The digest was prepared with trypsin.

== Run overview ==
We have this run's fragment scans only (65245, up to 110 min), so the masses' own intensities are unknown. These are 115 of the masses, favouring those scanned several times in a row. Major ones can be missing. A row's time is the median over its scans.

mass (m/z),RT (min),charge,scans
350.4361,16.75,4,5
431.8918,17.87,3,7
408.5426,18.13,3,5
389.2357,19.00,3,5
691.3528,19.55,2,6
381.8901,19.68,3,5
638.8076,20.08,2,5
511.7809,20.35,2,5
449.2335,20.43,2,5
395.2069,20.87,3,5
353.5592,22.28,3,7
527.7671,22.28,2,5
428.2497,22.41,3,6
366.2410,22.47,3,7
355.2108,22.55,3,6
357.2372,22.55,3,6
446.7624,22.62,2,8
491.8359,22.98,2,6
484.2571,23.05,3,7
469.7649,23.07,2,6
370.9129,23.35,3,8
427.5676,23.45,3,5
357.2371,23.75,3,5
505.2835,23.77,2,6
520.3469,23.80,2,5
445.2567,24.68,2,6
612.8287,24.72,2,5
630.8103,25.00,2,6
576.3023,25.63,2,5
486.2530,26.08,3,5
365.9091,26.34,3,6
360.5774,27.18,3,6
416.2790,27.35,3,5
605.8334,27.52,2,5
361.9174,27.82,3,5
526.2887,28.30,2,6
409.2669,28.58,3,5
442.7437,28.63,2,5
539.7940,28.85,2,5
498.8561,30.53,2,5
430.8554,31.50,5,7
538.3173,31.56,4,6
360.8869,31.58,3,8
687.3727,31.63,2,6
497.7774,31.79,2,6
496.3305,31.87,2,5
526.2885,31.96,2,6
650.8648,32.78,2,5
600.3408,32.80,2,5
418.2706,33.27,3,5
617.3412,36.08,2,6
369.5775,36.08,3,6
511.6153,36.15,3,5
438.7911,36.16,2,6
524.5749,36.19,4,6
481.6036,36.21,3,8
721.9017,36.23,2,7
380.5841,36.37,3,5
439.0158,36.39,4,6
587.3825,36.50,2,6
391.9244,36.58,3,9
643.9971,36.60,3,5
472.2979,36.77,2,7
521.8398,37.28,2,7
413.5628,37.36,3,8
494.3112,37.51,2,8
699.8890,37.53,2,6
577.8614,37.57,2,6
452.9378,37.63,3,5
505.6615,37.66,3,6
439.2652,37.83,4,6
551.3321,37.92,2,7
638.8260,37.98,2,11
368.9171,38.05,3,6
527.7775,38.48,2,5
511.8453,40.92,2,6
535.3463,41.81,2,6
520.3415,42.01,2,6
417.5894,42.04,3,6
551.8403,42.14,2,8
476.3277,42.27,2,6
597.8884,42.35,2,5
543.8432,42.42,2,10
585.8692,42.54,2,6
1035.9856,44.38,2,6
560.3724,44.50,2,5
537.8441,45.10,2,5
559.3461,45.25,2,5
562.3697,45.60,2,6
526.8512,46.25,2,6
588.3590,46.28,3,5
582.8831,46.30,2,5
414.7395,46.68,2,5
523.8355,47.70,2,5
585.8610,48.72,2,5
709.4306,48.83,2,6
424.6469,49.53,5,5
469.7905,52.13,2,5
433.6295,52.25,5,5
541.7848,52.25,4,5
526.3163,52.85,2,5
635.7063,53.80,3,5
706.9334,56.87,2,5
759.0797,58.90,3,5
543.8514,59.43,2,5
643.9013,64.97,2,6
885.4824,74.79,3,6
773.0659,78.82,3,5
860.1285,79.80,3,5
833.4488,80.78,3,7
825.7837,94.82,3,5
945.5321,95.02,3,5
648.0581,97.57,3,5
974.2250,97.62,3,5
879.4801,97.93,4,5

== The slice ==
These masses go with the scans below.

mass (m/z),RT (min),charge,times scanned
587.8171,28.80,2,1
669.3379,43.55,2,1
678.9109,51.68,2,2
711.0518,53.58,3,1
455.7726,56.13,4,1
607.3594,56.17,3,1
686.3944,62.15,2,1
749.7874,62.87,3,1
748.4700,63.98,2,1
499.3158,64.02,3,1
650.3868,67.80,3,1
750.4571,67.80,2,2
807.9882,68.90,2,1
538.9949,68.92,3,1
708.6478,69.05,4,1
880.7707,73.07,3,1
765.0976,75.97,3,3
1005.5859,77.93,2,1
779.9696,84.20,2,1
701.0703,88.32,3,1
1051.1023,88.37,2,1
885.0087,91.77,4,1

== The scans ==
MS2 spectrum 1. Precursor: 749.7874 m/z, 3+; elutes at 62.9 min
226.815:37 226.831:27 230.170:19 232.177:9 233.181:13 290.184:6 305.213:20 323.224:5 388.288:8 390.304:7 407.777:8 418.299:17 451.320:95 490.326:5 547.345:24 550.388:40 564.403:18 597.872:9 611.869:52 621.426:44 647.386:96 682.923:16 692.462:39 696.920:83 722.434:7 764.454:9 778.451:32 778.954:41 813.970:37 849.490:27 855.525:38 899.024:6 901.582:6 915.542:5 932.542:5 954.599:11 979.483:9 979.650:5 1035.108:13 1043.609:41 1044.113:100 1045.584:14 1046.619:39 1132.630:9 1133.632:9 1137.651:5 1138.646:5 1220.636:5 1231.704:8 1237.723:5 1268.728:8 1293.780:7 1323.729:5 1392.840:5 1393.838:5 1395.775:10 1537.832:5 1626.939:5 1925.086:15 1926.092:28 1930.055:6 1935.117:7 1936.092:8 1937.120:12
Peak annotations: 305.213 = tag ion, 390.304 = a1, 418.299 = b1, 451.320 = y1, 490.326 = b3^2, 547.345 = b2, 550.388 = y2, 611.869 = b5^2, 621.426 = y3, 647.386 = b6^2, 692.462 = y4, 696.920 = b7^2, 778.451 = b8^2, 778.954 = b8^2 13C, 813.970 = b9^2, 849.490 = b10^2, 855.525 = y5, 899.024 = b11^2, 915.542 = y11^2, 954.599 = y6, 979.650 = b3, 1137.651 = y8-NH3, 1138.646 = y8-NH3 13C, 1268.728 = y9, 1293.780 = b6, 1392.840 = b7, 1393.838 = b7 13C, 1626.939 = b9
Matches:
#1 [TMTpro]-LEK[TMTpro]NEAVYAAVK[TMTpro]	near certain, 99%

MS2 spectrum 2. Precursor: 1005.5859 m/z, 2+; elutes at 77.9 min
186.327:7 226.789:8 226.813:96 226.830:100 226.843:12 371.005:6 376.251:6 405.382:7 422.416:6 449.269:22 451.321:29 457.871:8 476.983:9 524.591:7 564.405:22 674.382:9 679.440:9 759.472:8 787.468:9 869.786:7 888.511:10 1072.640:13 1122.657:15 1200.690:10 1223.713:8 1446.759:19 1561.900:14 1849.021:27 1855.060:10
Peak annotations: 449.269 = b2, 451.321 = y1, 564.405 = y2, 674.382 = b5, 679.440 = y3, 759.472 = a6, 787.468 = b6, 888.511 = b7, 1072.640 = b9, 1122.657 = y7, 1200.690 = b10, 1223.713 = y8, 1446.759 = b12, 1561.900 = y12
Matches:
#1 [TMTpro]-GSPAGITALQMDIK[TMTpro]	very likely, 90%

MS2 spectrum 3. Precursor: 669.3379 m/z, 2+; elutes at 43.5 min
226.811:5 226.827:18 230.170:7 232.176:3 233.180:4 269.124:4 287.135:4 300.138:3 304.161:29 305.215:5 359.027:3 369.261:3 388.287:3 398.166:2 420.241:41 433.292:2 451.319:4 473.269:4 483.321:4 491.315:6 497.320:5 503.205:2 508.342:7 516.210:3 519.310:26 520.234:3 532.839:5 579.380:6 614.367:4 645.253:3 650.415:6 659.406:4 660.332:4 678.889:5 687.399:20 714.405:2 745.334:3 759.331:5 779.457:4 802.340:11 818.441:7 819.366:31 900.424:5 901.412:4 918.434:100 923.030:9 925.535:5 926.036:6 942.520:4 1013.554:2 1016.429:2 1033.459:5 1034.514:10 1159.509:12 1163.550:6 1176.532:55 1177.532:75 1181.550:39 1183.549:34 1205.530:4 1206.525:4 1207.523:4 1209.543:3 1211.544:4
Peak annotations: 287.135 = y2-NH3, 300.138 = int(PAM), 304.161 = y2, 305.215 = tag ion, 420.241 = b1, 491.315 = a2, 503.205 = y4-NH3, 516.210 = int(PAMSE), 519.310 = b2, 520.234 = y4, 645.253 = int(PAMSEE), 659.406 = a4, 660.332 = prec-H2O^2, 687.399 = b4, 802.340 = y7-NH3, 818.441 = b5, 819.366 = y7, 900.424 = y8-H2O, 901.412 = y8-NH3, 918.434 = y8, 1034.514 = b7, 1163.550 = b8
Matches:
#1 [TMTpro]-DVPAMSEER	near certain, 99%
Probable second peptide in the scan: [TMTpro]-K[TMTpro]QQAYEAAGK[TMTpro] (3+, m/z 669.40): 451.319 = y1, 508.342 = y2, 579.380 = y3, 650.415 = y4, 779.457 = y5, 942.520 = y6, 1013.554 = y7

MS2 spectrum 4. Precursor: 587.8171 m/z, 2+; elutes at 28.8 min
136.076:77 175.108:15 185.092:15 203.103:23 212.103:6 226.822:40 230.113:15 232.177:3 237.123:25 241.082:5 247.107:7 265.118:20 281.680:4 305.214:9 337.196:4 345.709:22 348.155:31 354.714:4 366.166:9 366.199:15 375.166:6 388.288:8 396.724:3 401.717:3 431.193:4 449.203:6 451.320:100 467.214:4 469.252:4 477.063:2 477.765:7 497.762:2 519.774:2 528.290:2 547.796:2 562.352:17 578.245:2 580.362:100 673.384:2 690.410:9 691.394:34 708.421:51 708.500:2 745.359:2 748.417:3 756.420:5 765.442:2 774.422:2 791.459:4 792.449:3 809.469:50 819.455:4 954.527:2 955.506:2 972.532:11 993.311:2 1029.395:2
Peak annotations: 136.076 = Y immonium, 175.108 = a2, 185.092 = b2-H2O, 203.103 = b2, 212.103 = int(TQ-H2O), 230.113 = int(TQ), 237.123 = int(TY-CO), 247.107 = int(TY-H2O), 265.118 = int(TY), 305.214 = tag ion, 348.155 = b3-H2O, 366.166 = b3, 396.724 = y4-NH3^2, 449.203 = b4-H2O, 451.320 = y1, 467.214 = b4, 477.765 = y5-H2O^2, 528.290 = y6-H2O^2, 562.352 = y2-H2O, 578.245 = b5-NH3, 580.362 = y2, 690.410 = y3-H2O, 691.394 = y3-NH3, 708.421 = y3, 791.459 = y4-H2O, 792.449 = y4-NH3, 809.469 = y4, 954.527 = y5-H2O, 955.506 = y5-NH3, 972.532 = y5
Matches:
#1 TTYTQEK[TMTpro]	near certain, 99%

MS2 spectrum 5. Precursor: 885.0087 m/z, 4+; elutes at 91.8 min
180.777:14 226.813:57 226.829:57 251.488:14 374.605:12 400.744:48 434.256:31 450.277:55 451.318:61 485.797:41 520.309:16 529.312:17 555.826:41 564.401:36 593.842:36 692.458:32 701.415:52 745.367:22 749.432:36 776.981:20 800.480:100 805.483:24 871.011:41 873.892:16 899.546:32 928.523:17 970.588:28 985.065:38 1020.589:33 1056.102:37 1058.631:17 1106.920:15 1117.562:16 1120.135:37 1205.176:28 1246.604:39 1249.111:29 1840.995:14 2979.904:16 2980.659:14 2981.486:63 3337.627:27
Peak annotations: 434.256 = b1, 451.318 = y1, 564.401 = y2, 692.458 = y3, 701.415 = b4, 776.981 = y8^2, 800.480 = b5, 805.483 = y9^2, 871.011 = y10^2, 899.546 = b6, 928.523 = y11^2, 970.588 = b7, 985.065 = y12^2, 1020.589 = y13^2, 1056.102 = y14^2, 1120.135 = y15^2, 1205.176 = y17^2
Matches:
#1 [TMTpro]-EPLGVVASAGIQAAIDMGGK[TMTpro]EEIQLK[TMTpro]	likely, 70%
#2 [TMTpro]-EPLGVVASAGIQAALDMGGK[TMTpro]EEIQLK[TMTpro]	long shot, 25%
These differ only by I and L, which have the same mass.

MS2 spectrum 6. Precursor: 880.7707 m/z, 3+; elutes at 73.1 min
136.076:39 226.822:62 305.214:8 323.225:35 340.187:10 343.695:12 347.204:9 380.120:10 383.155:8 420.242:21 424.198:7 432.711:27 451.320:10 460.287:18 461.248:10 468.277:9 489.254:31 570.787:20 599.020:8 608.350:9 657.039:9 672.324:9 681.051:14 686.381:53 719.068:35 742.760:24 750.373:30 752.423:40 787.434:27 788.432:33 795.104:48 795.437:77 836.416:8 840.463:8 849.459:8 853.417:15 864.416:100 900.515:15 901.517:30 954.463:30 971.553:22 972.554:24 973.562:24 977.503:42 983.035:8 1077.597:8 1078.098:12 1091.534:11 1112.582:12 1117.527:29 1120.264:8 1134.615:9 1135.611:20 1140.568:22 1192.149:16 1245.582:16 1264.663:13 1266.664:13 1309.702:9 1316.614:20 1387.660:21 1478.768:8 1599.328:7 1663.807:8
Peak annotations: 136.076 = Y immonium, 305.214 = tag ion, 347.204 = y3, 461.248 = y4, 468.277 = b1, 750.373 = b4, 853.417 = y7, 864.416 = b5, 954.463 = y8, 977.503 = b6, 1117.527 = y9, 1140.568 = b7, 1245.582 = y10, 1316.614 = y11, 1387.660 = y12, 1663.807 = y14
Matches:
#1 [TMTpro]-YD[Dehydrated]ANNIYLAAQYTQTYNATR	very likely, 85%

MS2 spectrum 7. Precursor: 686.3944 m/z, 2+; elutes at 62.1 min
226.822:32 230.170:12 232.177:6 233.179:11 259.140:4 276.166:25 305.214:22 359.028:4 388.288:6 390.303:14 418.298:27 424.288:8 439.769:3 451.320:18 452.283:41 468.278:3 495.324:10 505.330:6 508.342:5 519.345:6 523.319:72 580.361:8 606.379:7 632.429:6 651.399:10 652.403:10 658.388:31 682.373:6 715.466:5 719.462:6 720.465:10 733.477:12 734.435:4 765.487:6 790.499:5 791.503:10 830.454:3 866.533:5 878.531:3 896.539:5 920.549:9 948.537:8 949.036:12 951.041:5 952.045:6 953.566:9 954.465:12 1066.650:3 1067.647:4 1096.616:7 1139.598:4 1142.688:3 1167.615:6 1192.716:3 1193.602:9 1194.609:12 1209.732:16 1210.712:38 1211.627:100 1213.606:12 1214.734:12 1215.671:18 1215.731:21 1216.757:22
Peak annotations: 259.140 = y2-NH3, 276.166 = y2, 305.214 = tag ion, 390.303 = a1, 418.298 = b1, 519.345 = b2, 632.429 = b3, 715.466 = b4-H2O, 733.477 = b4, 878.531 = b5-H2O, 896.539 = b5, 1096.616 = b7
Matches:
#1 [TMTpro]-LTLTYAETR	very likely, 90%
Probable second peptide in the scan: [TMTpro]-LSTLAEK[TMTpro] (2+, m/z 685.43): 451.320 = y1, 505.330 = b2, 580.361 = y2, 606.379 = b3, 651.399 = y3, 719.462 = b4, 790.499 = b5

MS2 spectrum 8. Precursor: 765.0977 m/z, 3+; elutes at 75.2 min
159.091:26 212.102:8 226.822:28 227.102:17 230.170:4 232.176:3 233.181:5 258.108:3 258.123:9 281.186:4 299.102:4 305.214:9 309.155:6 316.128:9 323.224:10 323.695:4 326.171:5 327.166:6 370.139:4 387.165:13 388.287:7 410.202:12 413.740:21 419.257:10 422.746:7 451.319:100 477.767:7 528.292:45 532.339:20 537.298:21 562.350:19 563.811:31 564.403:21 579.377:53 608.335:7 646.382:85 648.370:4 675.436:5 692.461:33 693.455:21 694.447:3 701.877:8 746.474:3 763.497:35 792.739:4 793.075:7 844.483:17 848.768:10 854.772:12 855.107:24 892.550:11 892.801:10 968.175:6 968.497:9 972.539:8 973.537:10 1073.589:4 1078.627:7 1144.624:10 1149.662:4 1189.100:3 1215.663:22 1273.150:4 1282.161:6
Peak annotations: 159.091 = W immonium, 212.102 = int(NP), 258.123 = int(AW), 305.214 = tag ion, 309.155 = int(PTQ-H2O), 316.128 = int(WQ[Deamidated]), 327.166 = int(PTQ), 387.165 = int(AWQ[Deamidated]), 419.257 = b1, 451.319 = y1, 532.339 = b2, 562.350 = y2-NH3, 579.377 = y2, 646.382 = b3, 675.436 = y3-NH3, 692.461 = y3, 746.474 = y4-NH3, 763.497 = y4, 844.483 = b5, 972.539 = b6, 1073.589 = b7, 1078.627 = y6, 1144.624 = b8, 1149.662 = y7, 1215.663 = b9
Matches:
#1 [TMTpro]-NINPTQTAAWQ[Deamidated]ALQK[TMTpro]	near certain, 99%

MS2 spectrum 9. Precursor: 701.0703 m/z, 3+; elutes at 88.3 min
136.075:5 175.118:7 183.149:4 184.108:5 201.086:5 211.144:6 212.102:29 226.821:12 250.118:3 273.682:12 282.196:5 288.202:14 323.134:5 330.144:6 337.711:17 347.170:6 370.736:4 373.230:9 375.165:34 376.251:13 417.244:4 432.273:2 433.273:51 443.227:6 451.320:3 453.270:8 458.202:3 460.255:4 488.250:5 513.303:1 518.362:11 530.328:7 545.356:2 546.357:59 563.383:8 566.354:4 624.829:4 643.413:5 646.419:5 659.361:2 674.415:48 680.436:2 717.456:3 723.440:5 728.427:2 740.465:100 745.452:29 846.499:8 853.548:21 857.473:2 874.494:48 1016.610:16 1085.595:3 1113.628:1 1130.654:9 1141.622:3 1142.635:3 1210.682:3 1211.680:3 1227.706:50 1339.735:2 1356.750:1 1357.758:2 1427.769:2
Peak annotations: 136.075 = Y immonium, 175.118 = y1, 183.149 = int(LP-CO), 184.108 = int(PN-CO), 201.086 = int(AE), 211.144 = int(LP), 212.102 = int(PN), 288.202 = y2, 370.736 = y6^2, 375.165 = int(PNY), 376.251 = b1, 417.244 = y3, 433.273 = b2, 453.270 = int(PLLE), 488.250 = int(PNYL), 513.303 = y4-NH3, 518.362 = a3, 530.328 = y4, 546.357 = b3, 566.354 = int(PLLEL), 643.413 = y5, 646.419 = a4, 674.415 = b4, 717.456 = a5, 723.440 = y6-NH3, 728.427 = b5-NH3, 740.465 = y6, 745.452 = b5, 846.499 = a6, 853.548 = y7, 857.473 = b6-NH3, 874.494 = b6, 1016.610 = y8, 1085.595 = b8, 1113.628 = y9-NH3, 1130.654 = y9, 1210.682 = y10-NH3, 1211.680 = y10-NH3 13C, 1227.706 = y10, 1356.750 = y11, 1357.758 = y11 13C
Matches:
#1 [TMTpro]-AGLQAEPNYLPLLELR	near certain, 99%

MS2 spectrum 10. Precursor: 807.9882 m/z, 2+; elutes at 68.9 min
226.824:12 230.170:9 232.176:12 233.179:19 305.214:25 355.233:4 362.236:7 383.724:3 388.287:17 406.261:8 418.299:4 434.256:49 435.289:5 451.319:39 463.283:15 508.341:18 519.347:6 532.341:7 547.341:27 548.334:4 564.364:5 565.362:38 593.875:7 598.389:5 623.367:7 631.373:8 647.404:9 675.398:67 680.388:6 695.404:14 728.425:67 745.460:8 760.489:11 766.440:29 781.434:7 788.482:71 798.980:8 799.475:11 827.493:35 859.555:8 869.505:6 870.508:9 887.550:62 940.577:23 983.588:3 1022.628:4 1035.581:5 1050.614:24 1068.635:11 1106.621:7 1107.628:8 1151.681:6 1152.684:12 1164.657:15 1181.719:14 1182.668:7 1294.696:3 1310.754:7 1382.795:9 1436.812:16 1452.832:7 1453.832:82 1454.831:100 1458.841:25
Peak annotations: 305.214 = tag ion, 355.233 = int(LQL), 406.261 = a1, 434.256 = b1, 451.319 = y1, 519.347 = a2, 547.341 = b2, 548.334 = y2-NH3, 565.362 = y2, 647.404 = a3, 675.398 = b3, 728.425 = y3, 760.489 = a4, 788.482 = b4, 798.980 = prec-H2O^2, 799.475 = prec-NH3^2, 827.493 = y4, 859.555 = a5, 887.550 = b5, 940.577 = y5, 1050.614 = b6, 1068.635 = y6, 1164.657 = b7, 1181.719 = y7
Matches:
#1 [TMTpro]-ELQLVYNK[TMTpro]	near certain, 99%

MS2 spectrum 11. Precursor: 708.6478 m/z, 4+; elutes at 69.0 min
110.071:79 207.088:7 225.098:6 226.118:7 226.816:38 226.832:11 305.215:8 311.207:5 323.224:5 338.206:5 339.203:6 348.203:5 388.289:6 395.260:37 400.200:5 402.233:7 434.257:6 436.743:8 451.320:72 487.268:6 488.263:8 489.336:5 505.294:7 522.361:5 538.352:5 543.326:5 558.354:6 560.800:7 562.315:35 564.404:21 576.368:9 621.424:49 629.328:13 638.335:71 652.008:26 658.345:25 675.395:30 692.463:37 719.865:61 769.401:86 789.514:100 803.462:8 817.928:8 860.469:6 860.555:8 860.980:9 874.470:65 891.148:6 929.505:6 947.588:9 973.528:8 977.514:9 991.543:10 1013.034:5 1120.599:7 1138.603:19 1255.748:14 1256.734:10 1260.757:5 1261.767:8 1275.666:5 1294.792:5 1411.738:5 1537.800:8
Peak annotations: 110.071 = H immonium, 207.088 = int(HS-H2O), 225.098 = int(HS), 226.118 = int(PAG), 305.215 = tag ion, 339.203 = int(PAGL), 348.203 = int(PLH), 395.260 = y5^2, 400.200 = int(HYV), 434.257 = b1, 451.320 = y1, 505.294 = b2, 562.315 = b3, 564.404 = y2, 621.424 = y3, 629.328 = b9-H2O^2, 638.335 = b9^2, 675.395 = b4, 692.463 = y4, 719.865 = b10^2, 769.401 = b11^2, 789.514 = y5, 803.462 = b5, 817.928 = b12^2, 860.555 = y6, 874.470 = b13^2, 947.588 = y7, 973.528 = b7-H2O, 977.514 = b15-H2O^2, 991.543 = b7, 1013.034 = b16-H2O^2, 1120.599 = b8-H2O, 1138.603 = b8, 1275.666 = b9, 1294.792 = y10, 1537.800 = b11
Matches:
#1 [TMTpro]-EAGIQSTFHYVPLHSAPAGLK[TMTpro]	near certain, 99%

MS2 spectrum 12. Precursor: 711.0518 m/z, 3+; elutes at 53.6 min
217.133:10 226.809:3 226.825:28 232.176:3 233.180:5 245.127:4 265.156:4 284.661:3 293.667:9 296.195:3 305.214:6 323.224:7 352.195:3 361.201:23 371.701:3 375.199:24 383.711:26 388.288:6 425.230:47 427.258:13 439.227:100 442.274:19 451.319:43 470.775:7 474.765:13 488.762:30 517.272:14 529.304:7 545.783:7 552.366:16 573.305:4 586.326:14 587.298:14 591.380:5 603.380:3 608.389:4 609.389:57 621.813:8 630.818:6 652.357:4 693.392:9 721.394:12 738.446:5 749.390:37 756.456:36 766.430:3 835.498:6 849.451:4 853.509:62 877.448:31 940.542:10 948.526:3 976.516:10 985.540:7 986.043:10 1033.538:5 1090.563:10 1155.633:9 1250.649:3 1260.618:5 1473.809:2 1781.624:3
Peak annotations: 217.133 = int(PF-CO), 245.127 = int(PF), 265.156 = b2^2, 284.661 = b3-H2O^2, 293.667 = b3^2, 296.195 = y3-H2O^2, 305.214 = tag ion, 375.199 = b4^2, 427.258 = y5^2, 439.227 = b5^2, 442.274 = b1, 451.319 = y1, 470.775 = y6^2, 488.762 = b6^2, 517.272 = b7^2, 529.304 = b2, 545.783 = b8^2, 552.366 = y2, 586.326 = b3, 587.298 = b9-H2O^2, 591.380 = y3-H2O, 609.389 = y3, 630.818 = b10-H2O^2, 721.394 = a4, 738.446 = y4-H2O, 749.390 = b4, 756.456 = y4, 835.498 = y5-H2O, 849.451 = a5, 853.509 = y5, 877.448 = b5, 940.542 = y6, 948.526 = a6, 976.516 = b6, 1033.538 = b7, 1090.563 = b8, 1155.633 = y9, 1260.618 = b10-H2O
Matches:
#1 [TMTpro]-HSGYQVGGTSPFGTK[TMTpro]	near certain, 99%

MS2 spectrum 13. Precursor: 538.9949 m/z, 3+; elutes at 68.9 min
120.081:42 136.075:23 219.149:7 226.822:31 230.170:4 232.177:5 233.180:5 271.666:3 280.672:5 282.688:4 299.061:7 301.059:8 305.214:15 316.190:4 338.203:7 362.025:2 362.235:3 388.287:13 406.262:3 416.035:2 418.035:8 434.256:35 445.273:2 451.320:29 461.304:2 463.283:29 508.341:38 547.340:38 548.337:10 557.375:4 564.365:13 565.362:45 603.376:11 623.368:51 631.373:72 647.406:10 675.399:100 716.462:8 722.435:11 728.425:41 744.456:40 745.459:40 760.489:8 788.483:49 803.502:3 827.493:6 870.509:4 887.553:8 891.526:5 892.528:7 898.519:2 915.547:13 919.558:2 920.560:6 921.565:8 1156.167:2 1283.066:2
The same neutral mass as scan 10, at another charge and at about the same time. Shared peaks include that scan's b2, b3, b4, b5, y1, y2, y3 and y4.
Peak annotations: 136.075 = Y immonium, 305.214 = tag ion, 406.262 = a1, 434.256 = b1, 451.320 = y1, 547.340 = b2, 548.337 = y2-NH3, 565.362 = y2, 647.406 = a3, 675.399 = b3, 728.425 = y3, 760.489 = a4, 788.483 = b4, 827.493 = y4, 887.553 = b5
Matches:
#1 [TMTpro]-ELQLVYNK[TMTpro]	near certain, 99%

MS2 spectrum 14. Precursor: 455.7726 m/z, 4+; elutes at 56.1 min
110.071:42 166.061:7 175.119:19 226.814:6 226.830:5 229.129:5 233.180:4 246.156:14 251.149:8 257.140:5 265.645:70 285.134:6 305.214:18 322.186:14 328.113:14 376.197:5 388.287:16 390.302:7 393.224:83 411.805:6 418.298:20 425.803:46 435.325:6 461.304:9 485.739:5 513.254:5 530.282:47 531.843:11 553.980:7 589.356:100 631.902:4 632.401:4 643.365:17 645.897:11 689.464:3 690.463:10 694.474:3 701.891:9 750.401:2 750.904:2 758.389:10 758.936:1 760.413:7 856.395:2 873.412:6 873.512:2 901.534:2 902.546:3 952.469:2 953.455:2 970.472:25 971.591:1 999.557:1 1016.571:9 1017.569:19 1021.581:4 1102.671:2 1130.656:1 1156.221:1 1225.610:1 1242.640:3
Peak annotations: 110.071 = H immonium, 175.119 = y1, 229.129 = y2-NH3, 246.156 = y2, 251.149 = int(IH), 257.140 = int(HF-CO), 265.645 = y4^2, 285.134 = int(HF), 305.214 = tag ion, 322.186 = y5^2, 328.113 = int(PDD), 376.197 = y3-NH3, 390.302 = a1, 393.224 = y3, 418.298 = b1, 425.803 = b2^2, 485.739 = y8^2, 513.254 = y4-NH3, 530.282 = y4, 531.843 = b4^2, 589.356 = b5^2, 643.365 = y5, 645.897 = b6^2, 701.891 = y9^2, 758.389 = y6, 760.413 = int(K[TMTpro]PDD), 856.395 = y7-NH3, 873.412 = y7, 952.469 = y8-H2O, 970.472 = y8
Matches:
#1 [TMTpro]-IK[TMTpro]PDDIHFAR	near certain, 99%

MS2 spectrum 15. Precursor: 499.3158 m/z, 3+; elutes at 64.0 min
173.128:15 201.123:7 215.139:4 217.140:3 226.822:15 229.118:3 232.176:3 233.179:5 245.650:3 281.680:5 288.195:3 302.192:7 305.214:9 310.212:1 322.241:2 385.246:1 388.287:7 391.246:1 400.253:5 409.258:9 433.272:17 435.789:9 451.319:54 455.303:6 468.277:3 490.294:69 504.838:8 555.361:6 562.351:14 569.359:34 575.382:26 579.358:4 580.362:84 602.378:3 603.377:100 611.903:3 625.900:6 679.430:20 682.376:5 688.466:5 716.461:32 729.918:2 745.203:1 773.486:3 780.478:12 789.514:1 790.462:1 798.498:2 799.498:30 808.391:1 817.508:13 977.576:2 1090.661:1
Peak annotations: 173.128 = int(TV-CO), 201.123 = int(TV), 215.139 = int(LT), 229.118 = int(VE), 281.680 = y2-H2O^2, 305.214 = tag ion, 385.246 = int(GLLT), 433.272 = b1, 451.319 = y1, 490.294 = b2, 562.351 = y2-H2O, 575.382 = a3, 580.362 = y2, 603.377 = b3, 679.430 = y3, 688.466 = a4, 716.461 = b4, 780.478 = y4, 789.514 = a5, 799.498 = b5-H2O, 817.508 = b5
Matches:
#1 [TMTpro]-QGLLTVEK[TMTpro]	near certain, 99%

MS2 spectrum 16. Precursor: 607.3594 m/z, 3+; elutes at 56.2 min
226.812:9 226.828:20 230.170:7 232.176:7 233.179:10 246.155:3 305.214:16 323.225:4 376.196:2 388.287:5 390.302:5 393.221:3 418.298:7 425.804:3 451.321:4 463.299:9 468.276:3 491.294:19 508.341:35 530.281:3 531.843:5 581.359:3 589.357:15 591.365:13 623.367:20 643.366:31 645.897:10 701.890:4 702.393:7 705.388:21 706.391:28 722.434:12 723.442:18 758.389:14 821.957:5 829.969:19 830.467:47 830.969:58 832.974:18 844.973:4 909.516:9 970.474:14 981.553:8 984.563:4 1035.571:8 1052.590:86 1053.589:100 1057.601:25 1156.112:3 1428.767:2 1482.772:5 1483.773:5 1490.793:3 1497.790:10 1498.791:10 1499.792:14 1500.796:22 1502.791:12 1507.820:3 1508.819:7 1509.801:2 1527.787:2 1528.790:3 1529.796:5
The same neutral mass as scan 14, at another charge and at about the same time. Shared peaks include that scan's b6^2, y2, y3, y4, y5, y6, y8 and y9^2.
Peak annotations: 246.155 = y2, 305.214 = tag ion, 376.196 = y3-NH3, 390.302 = a1, 393.221 = y3, 418.298 = b1, 425.804 = b2^2, 530.281 = y4, 531.843 = b4^2, 589.357 = b5^2, 643.366 = y5, 645.897 = b6^2, 701.890 = y9^2, 758.389 = y6, 970.474 = y8
Matches:
#1 [TMTpro]-IK[TMTpro]PDDIHFAR	very likely, 90%

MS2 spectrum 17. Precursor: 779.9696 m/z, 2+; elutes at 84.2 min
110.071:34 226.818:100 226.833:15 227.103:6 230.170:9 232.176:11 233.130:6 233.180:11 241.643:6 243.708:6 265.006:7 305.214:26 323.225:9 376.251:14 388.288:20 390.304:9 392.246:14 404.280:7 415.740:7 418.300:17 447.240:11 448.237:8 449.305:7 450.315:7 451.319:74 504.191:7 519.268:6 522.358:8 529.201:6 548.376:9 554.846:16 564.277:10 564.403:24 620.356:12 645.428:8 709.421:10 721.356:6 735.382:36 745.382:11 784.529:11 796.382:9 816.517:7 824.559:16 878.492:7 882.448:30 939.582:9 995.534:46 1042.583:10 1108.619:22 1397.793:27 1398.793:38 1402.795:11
Peak annotations: 305.214 = tag ion, 392.246 = b1, 451.319 = y1, 564.403 = y2, 620.356 = b3, 735.382 = b4, 824.559 = y4, 882.448 = b5, 939.582 = y5, 995.534 = b6, 1108.619 = b7
Matches:
#1 [TMTpro]-SLDDFLIK[TMTpro]	near certain, 99%

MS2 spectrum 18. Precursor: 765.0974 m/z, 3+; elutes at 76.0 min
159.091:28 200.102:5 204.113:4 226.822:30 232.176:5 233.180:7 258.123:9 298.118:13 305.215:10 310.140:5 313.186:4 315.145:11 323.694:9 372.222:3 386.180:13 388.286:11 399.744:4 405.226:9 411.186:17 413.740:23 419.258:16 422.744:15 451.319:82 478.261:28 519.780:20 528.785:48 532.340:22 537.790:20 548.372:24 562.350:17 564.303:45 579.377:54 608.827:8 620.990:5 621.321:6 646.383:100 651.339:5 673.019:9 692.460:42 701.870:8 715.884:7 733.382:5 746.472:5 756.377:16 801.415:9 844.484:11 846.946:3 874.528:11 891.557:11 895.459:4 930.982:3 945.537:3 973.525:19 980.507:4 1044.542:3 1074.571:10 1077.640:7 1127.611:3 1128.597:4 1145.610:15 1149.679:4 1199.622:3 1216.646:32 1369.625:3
The same precursor as scan 8. A modification may sit on another residue here, which would move the fragments between the two sites. Shared peaks include that scan's b1, b2, b3, b5, y1, y2 and y3.
Peak annotations: 159.091 = W immonium, 200.102 = int(QA), 258.123 = int(AW), 305.215 = tag ion, 313.186 = int(QAL), 315.145 = int(WQ), 386.180 = int(AWQ), 419.258 = b1, 451.319 = y1, 532.340 = b2, 562.350 = y2-NH3, 579.377 = y2, 646.383 = b3, 692.460 = y3, 746.472 = y4-NH3, 844.484 = b5, 874.528 = y5-NH3, 891.557 = y5, 945.537 = a6, 973.525 = b6, 1074.571 = b7, 1077.640 = y6, 1145.610 = b8, 1199.622 = b9-NH3, 1216.646 = b9
Matches:
#1 [TMTpro]-NINPTQ[Deamidated]TAAWQALQK[TMTpro]	near certain, 99%

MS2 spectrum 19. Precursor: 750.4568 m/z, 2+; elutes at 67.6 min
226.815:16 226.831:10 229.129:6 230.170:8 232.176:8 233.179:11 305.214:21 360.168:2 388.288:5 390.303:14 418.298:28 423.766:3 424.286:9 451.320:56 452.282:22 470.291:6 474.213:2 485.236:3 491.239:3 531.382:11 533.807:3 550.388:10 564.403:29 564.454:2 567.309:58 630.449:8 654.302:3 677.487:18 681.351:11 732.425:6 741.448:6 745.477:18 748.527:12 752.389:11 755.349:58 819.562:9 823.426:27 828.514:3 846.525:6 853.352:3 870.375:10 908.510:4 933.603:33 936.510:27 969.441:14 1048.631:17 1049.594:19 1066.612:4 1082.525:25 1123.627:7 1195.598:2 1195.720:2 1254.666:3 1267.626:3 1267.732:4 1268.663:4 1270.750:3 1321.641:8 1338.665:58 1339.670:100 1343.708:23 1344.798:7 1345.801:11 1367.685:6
Peak annotations: 305.214 = tag ion, 424.286 = a1, 451.320 = y1, 452.282 = b1, 564.403 = y2, 567.309 = b2, 677.487 = y3, 681.351 = b3, 741.448 = prec-H2O^2, 748.527 = y4, 752.389 = b4, 819.562 = y5, 823.426 = b5, 908.510 = a6, 933.603 = y6, 936.510 = b6, 1048.631 = y7, 1049.594 = b7
Matches:
#1 [TMTpro]-FN[Deamidated]NAAIIK[TMTpro]	near certain, 99%

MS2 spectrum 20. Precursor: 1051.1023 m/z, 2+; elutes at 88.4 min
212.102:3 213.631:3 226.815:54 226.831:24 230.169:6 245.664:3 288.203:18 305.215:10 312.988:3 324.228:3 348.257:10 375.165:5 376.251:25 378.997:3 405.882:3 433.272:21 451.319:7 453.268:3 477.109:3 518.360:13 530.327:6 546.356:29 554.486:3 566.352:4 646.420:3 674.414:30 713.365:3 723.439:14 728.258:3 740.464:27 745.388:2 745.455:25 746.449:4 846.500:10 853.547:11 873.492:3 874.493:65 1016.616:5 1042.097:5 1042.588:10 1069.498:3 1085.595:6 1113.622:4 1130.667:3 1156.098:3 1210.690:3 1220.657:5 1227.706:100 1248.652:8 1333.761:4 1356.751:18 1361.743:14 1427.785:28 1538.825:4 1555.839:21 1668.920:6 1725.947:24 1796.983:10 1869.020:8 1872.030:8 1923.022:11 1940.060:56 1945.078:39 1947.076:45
The same neutral mass as scan 9, in a different charge state and at about the same time. Recurring here: that scan's b8, y2, y4, y6, y7, y8, y10 and y11.
Peak annotations: 212.102 = int(PN), 288.203 = y2, 305.215 = tag ion, 324.228 = int(LPL), 348.257 = a1, 375.165 = int(PNY), 376.251 = b1, 433.272 = b2, 453.268 = int(PLLE), 518.360 = a3, 530.327 = y4, 546.356 = b3, 566.352 = int(PLLEL), 646.420 = a4, 674.414 = b4, 723.439 = y6-NH3, 740.464 = y6, 745.455 = b5, 846.500 = a6, 853.547 = y7, 874.493 = b6, 1016.616 = y8, 1042.097 = prec-H2O^2, 1042.588 = prec-NH3^2, 1085.595 = b8, 1113.622 = y9-NH3, 1210.690 = y10-NH3, 1220.657 = a9, 1227.706 = y10, 1248.652 = b9, 1356.751 = y11, 1361.743 = b10, 1427.785 = y12, 1538.825 = y13-NH3, 1555.839 = y13, 1668.920 = y14, 1725.947 = y15, 1796.983 = b14-NH3
Matches:
#1 [TMTpro]-AGLQAEPNYLPLLELR	near certain, 99%

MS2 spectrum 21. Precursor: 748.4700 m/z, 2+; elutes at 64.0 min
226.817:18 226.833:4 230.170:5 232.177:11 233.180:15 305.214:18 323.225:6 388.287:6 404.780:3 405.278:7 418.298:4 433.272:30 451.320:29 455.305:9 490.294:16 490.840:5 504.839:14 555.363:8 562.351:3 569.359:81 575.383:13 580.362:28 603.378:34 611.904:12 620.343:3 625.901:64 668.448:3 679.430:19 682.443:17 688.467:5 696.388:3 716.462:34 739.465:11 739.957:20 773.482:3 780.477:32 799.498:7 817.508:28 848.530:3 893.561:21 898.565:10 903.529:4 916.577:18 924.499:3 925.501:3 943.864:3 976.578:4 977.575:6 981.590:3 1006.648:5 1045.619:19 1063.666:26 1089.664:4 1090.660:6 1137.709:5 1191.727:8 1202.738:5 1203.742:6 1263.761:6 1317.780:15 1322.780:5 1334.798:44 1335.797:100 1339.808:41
Same neutral mass as scan 15, in a different charge state and at about the same time. Shared peaks include that scan's b2, b3, b4, b5, y1, y2, y3 and y4.
Peak annotations: 305.214 = tag ion, 405.278 = a1, 433.272 = b1, 451.320 = y1, 490.294 = b2, 562.351 = y2-H2O, 575.383 = a3, 580.362 = y2, 603.378 = b3, 679.430 = y3, 688.467 = a4, 716.462 = b4, 739.465 = prec-H2O^2, 739.957 = prec-NH3^2, 780.477 = y4, 799.498 = b5-H2O, 817.508 = b5, 893.561 = y5, 898.565 = b6-H2O, 916.577 = b6, 1006.648 = y6, 1045.619 = b7, 1063.666 = y7
Matches:
#1 [TMTpro]-QGLLTVEK[TMTpro]	near certain, 99%

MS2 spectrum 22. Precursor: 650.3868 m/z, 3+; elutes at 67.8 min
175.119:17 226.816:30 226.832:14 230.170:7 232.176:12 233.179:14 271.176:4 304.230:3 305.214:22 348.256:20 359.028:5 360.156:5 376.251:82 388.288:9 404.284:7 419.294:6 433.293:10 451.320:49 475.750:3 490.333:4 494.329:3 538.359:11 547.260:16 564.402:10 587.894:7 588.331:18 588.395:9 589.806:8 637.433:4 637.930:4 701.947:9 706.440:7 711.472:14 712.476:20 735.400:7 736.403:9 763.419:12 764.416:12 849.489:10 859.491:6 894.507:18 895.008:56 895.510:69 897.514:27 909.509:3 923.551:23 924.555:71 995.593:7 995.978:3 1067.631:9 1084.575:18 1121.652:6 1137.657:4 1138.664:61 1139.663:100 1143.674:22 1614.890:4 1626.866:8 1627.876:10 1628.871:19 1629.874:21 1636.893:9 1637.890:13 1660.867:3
Peak annotations: 175.119 = y1, 305.214 = tag ion, 348.256 = a1, 376.251 = b1, 433.293 = b3^2, 538.359 = b5^2, 547.260 = y4, 587.894 = b6^2, 588.395 = b6^2 13C, 637.433 = b7^2, 637.930 = b7^2 13C, 701.947 = b8^2, 1084.575 = y9
Matches:
#1 [TMTpro]-AGK[TMTpro]PLVVEAWDR	near certain, 99%

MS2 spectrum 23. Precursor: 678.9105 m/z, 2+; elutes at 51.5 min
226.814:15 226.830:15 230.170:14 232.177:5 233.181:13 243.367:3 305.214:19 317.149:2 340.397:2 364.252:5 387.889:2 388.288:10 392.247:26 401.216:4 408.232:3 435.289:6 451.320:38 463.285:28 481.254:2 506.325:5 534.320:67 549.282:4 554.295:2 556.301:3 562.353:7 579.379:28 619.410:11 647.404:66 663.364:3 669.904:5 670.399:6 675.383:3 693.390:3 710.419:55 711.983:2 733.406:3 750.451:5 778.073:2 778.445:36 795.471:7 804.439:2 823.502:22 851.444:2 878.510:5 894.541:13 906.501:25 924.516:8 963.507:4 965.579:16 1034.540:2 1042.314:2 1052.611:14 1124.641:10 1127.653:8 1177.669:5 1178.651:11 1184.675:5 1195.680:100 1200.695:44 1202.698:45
Peak annotations: 305.214 = tag ion, 364.252 = a1, 392.247 = b1, 435.289 = a2, 451.320 = y1, 463.285 = b2, 506.325 = a3, 534.320 = b3, 562.353 = y2-NH3, 579.379 = y2, 619.410 = a4, 647.404 = b4, 669.904 = prec-H2O^2, 670.399 = prec-NH3^2, 693.390 = y3-NH3, 710.419 = y3, 750.451 = a5, 778.445 = b5, 823.502 = y4, 878.510 = a6, 894.541 = y5, 906.501 = b6, 965.579 = y6
Matches:
#1 [TMTpro]-SAAIMQK[TMTpro]	near certain, 99%

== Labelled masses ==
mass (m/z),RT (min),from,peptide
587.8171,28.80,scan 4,TTYTQEK[TMTpro]
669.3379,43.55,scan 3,[TMTpro]-DVPAMSEER
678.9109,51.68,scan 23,[TMTpro]-SAAIMQK[TMTpro]
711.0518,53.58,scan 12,[TMTpro]-HSGYQVGGTSPFGTK[TMTpro]
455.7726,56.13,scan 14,[TMTpro]-IK[TMTpro]PDDIHFAR
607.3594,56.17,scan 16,[TMTpro]-IK[TMTpro]PDDIHFAR
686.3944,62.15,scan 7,[TMTpro]-LTLTYAETR
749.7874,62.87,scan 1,[TMTpro]-LEK[TMTpro]NEAVYAAVK[TMTpro]
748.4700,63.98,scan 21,[TMTpro]-QGLLTVEK[TMTpro]
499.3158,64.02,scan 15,[TMTpro]-QGLLTVEK[TMTpro]
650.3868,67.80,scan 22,[TMTpro]-AGK[TMTpro]PLVVEAWDR
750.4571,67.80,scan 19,[TMTpro]-FN[Deamidated]NAAIIK[TMTpro]
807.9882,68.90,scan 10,[TMTpro]-ELQLVYNK[TMTpro]
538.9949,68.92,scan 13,[TMTpro]-ELQLVYNK[TMTpro]
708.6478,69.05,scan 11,[TMTpro]-EAGIQSTFHYVPLHSAPAGLK[TMTpro]
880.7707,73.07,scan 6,[TMTpro]-YD[Dehydrated]ANNIYLAAQYTQTYNATR
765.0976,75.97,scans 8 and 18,[TMTpro]-NINPTQ[Deamidated]TAAWQALQK[TMTpro]
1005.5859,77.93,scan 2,[TMTpro]-GSPAGITALQMDIK[TMTpro]
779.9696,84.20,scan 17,[TMTpro]-SLDDFLIK[TMTpro]
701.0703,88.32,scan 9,[TMTpro]-AGLQAEPNYLPLLELR
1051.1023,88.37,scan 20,[TMTpro]-AGLQAEPNYLPLLELR
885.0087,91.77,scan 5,[TMTpro]-EPLGVVASAGIQAAIDMGGK[TMTpro]EEIQLK[TMTpro] (I or L uncertain)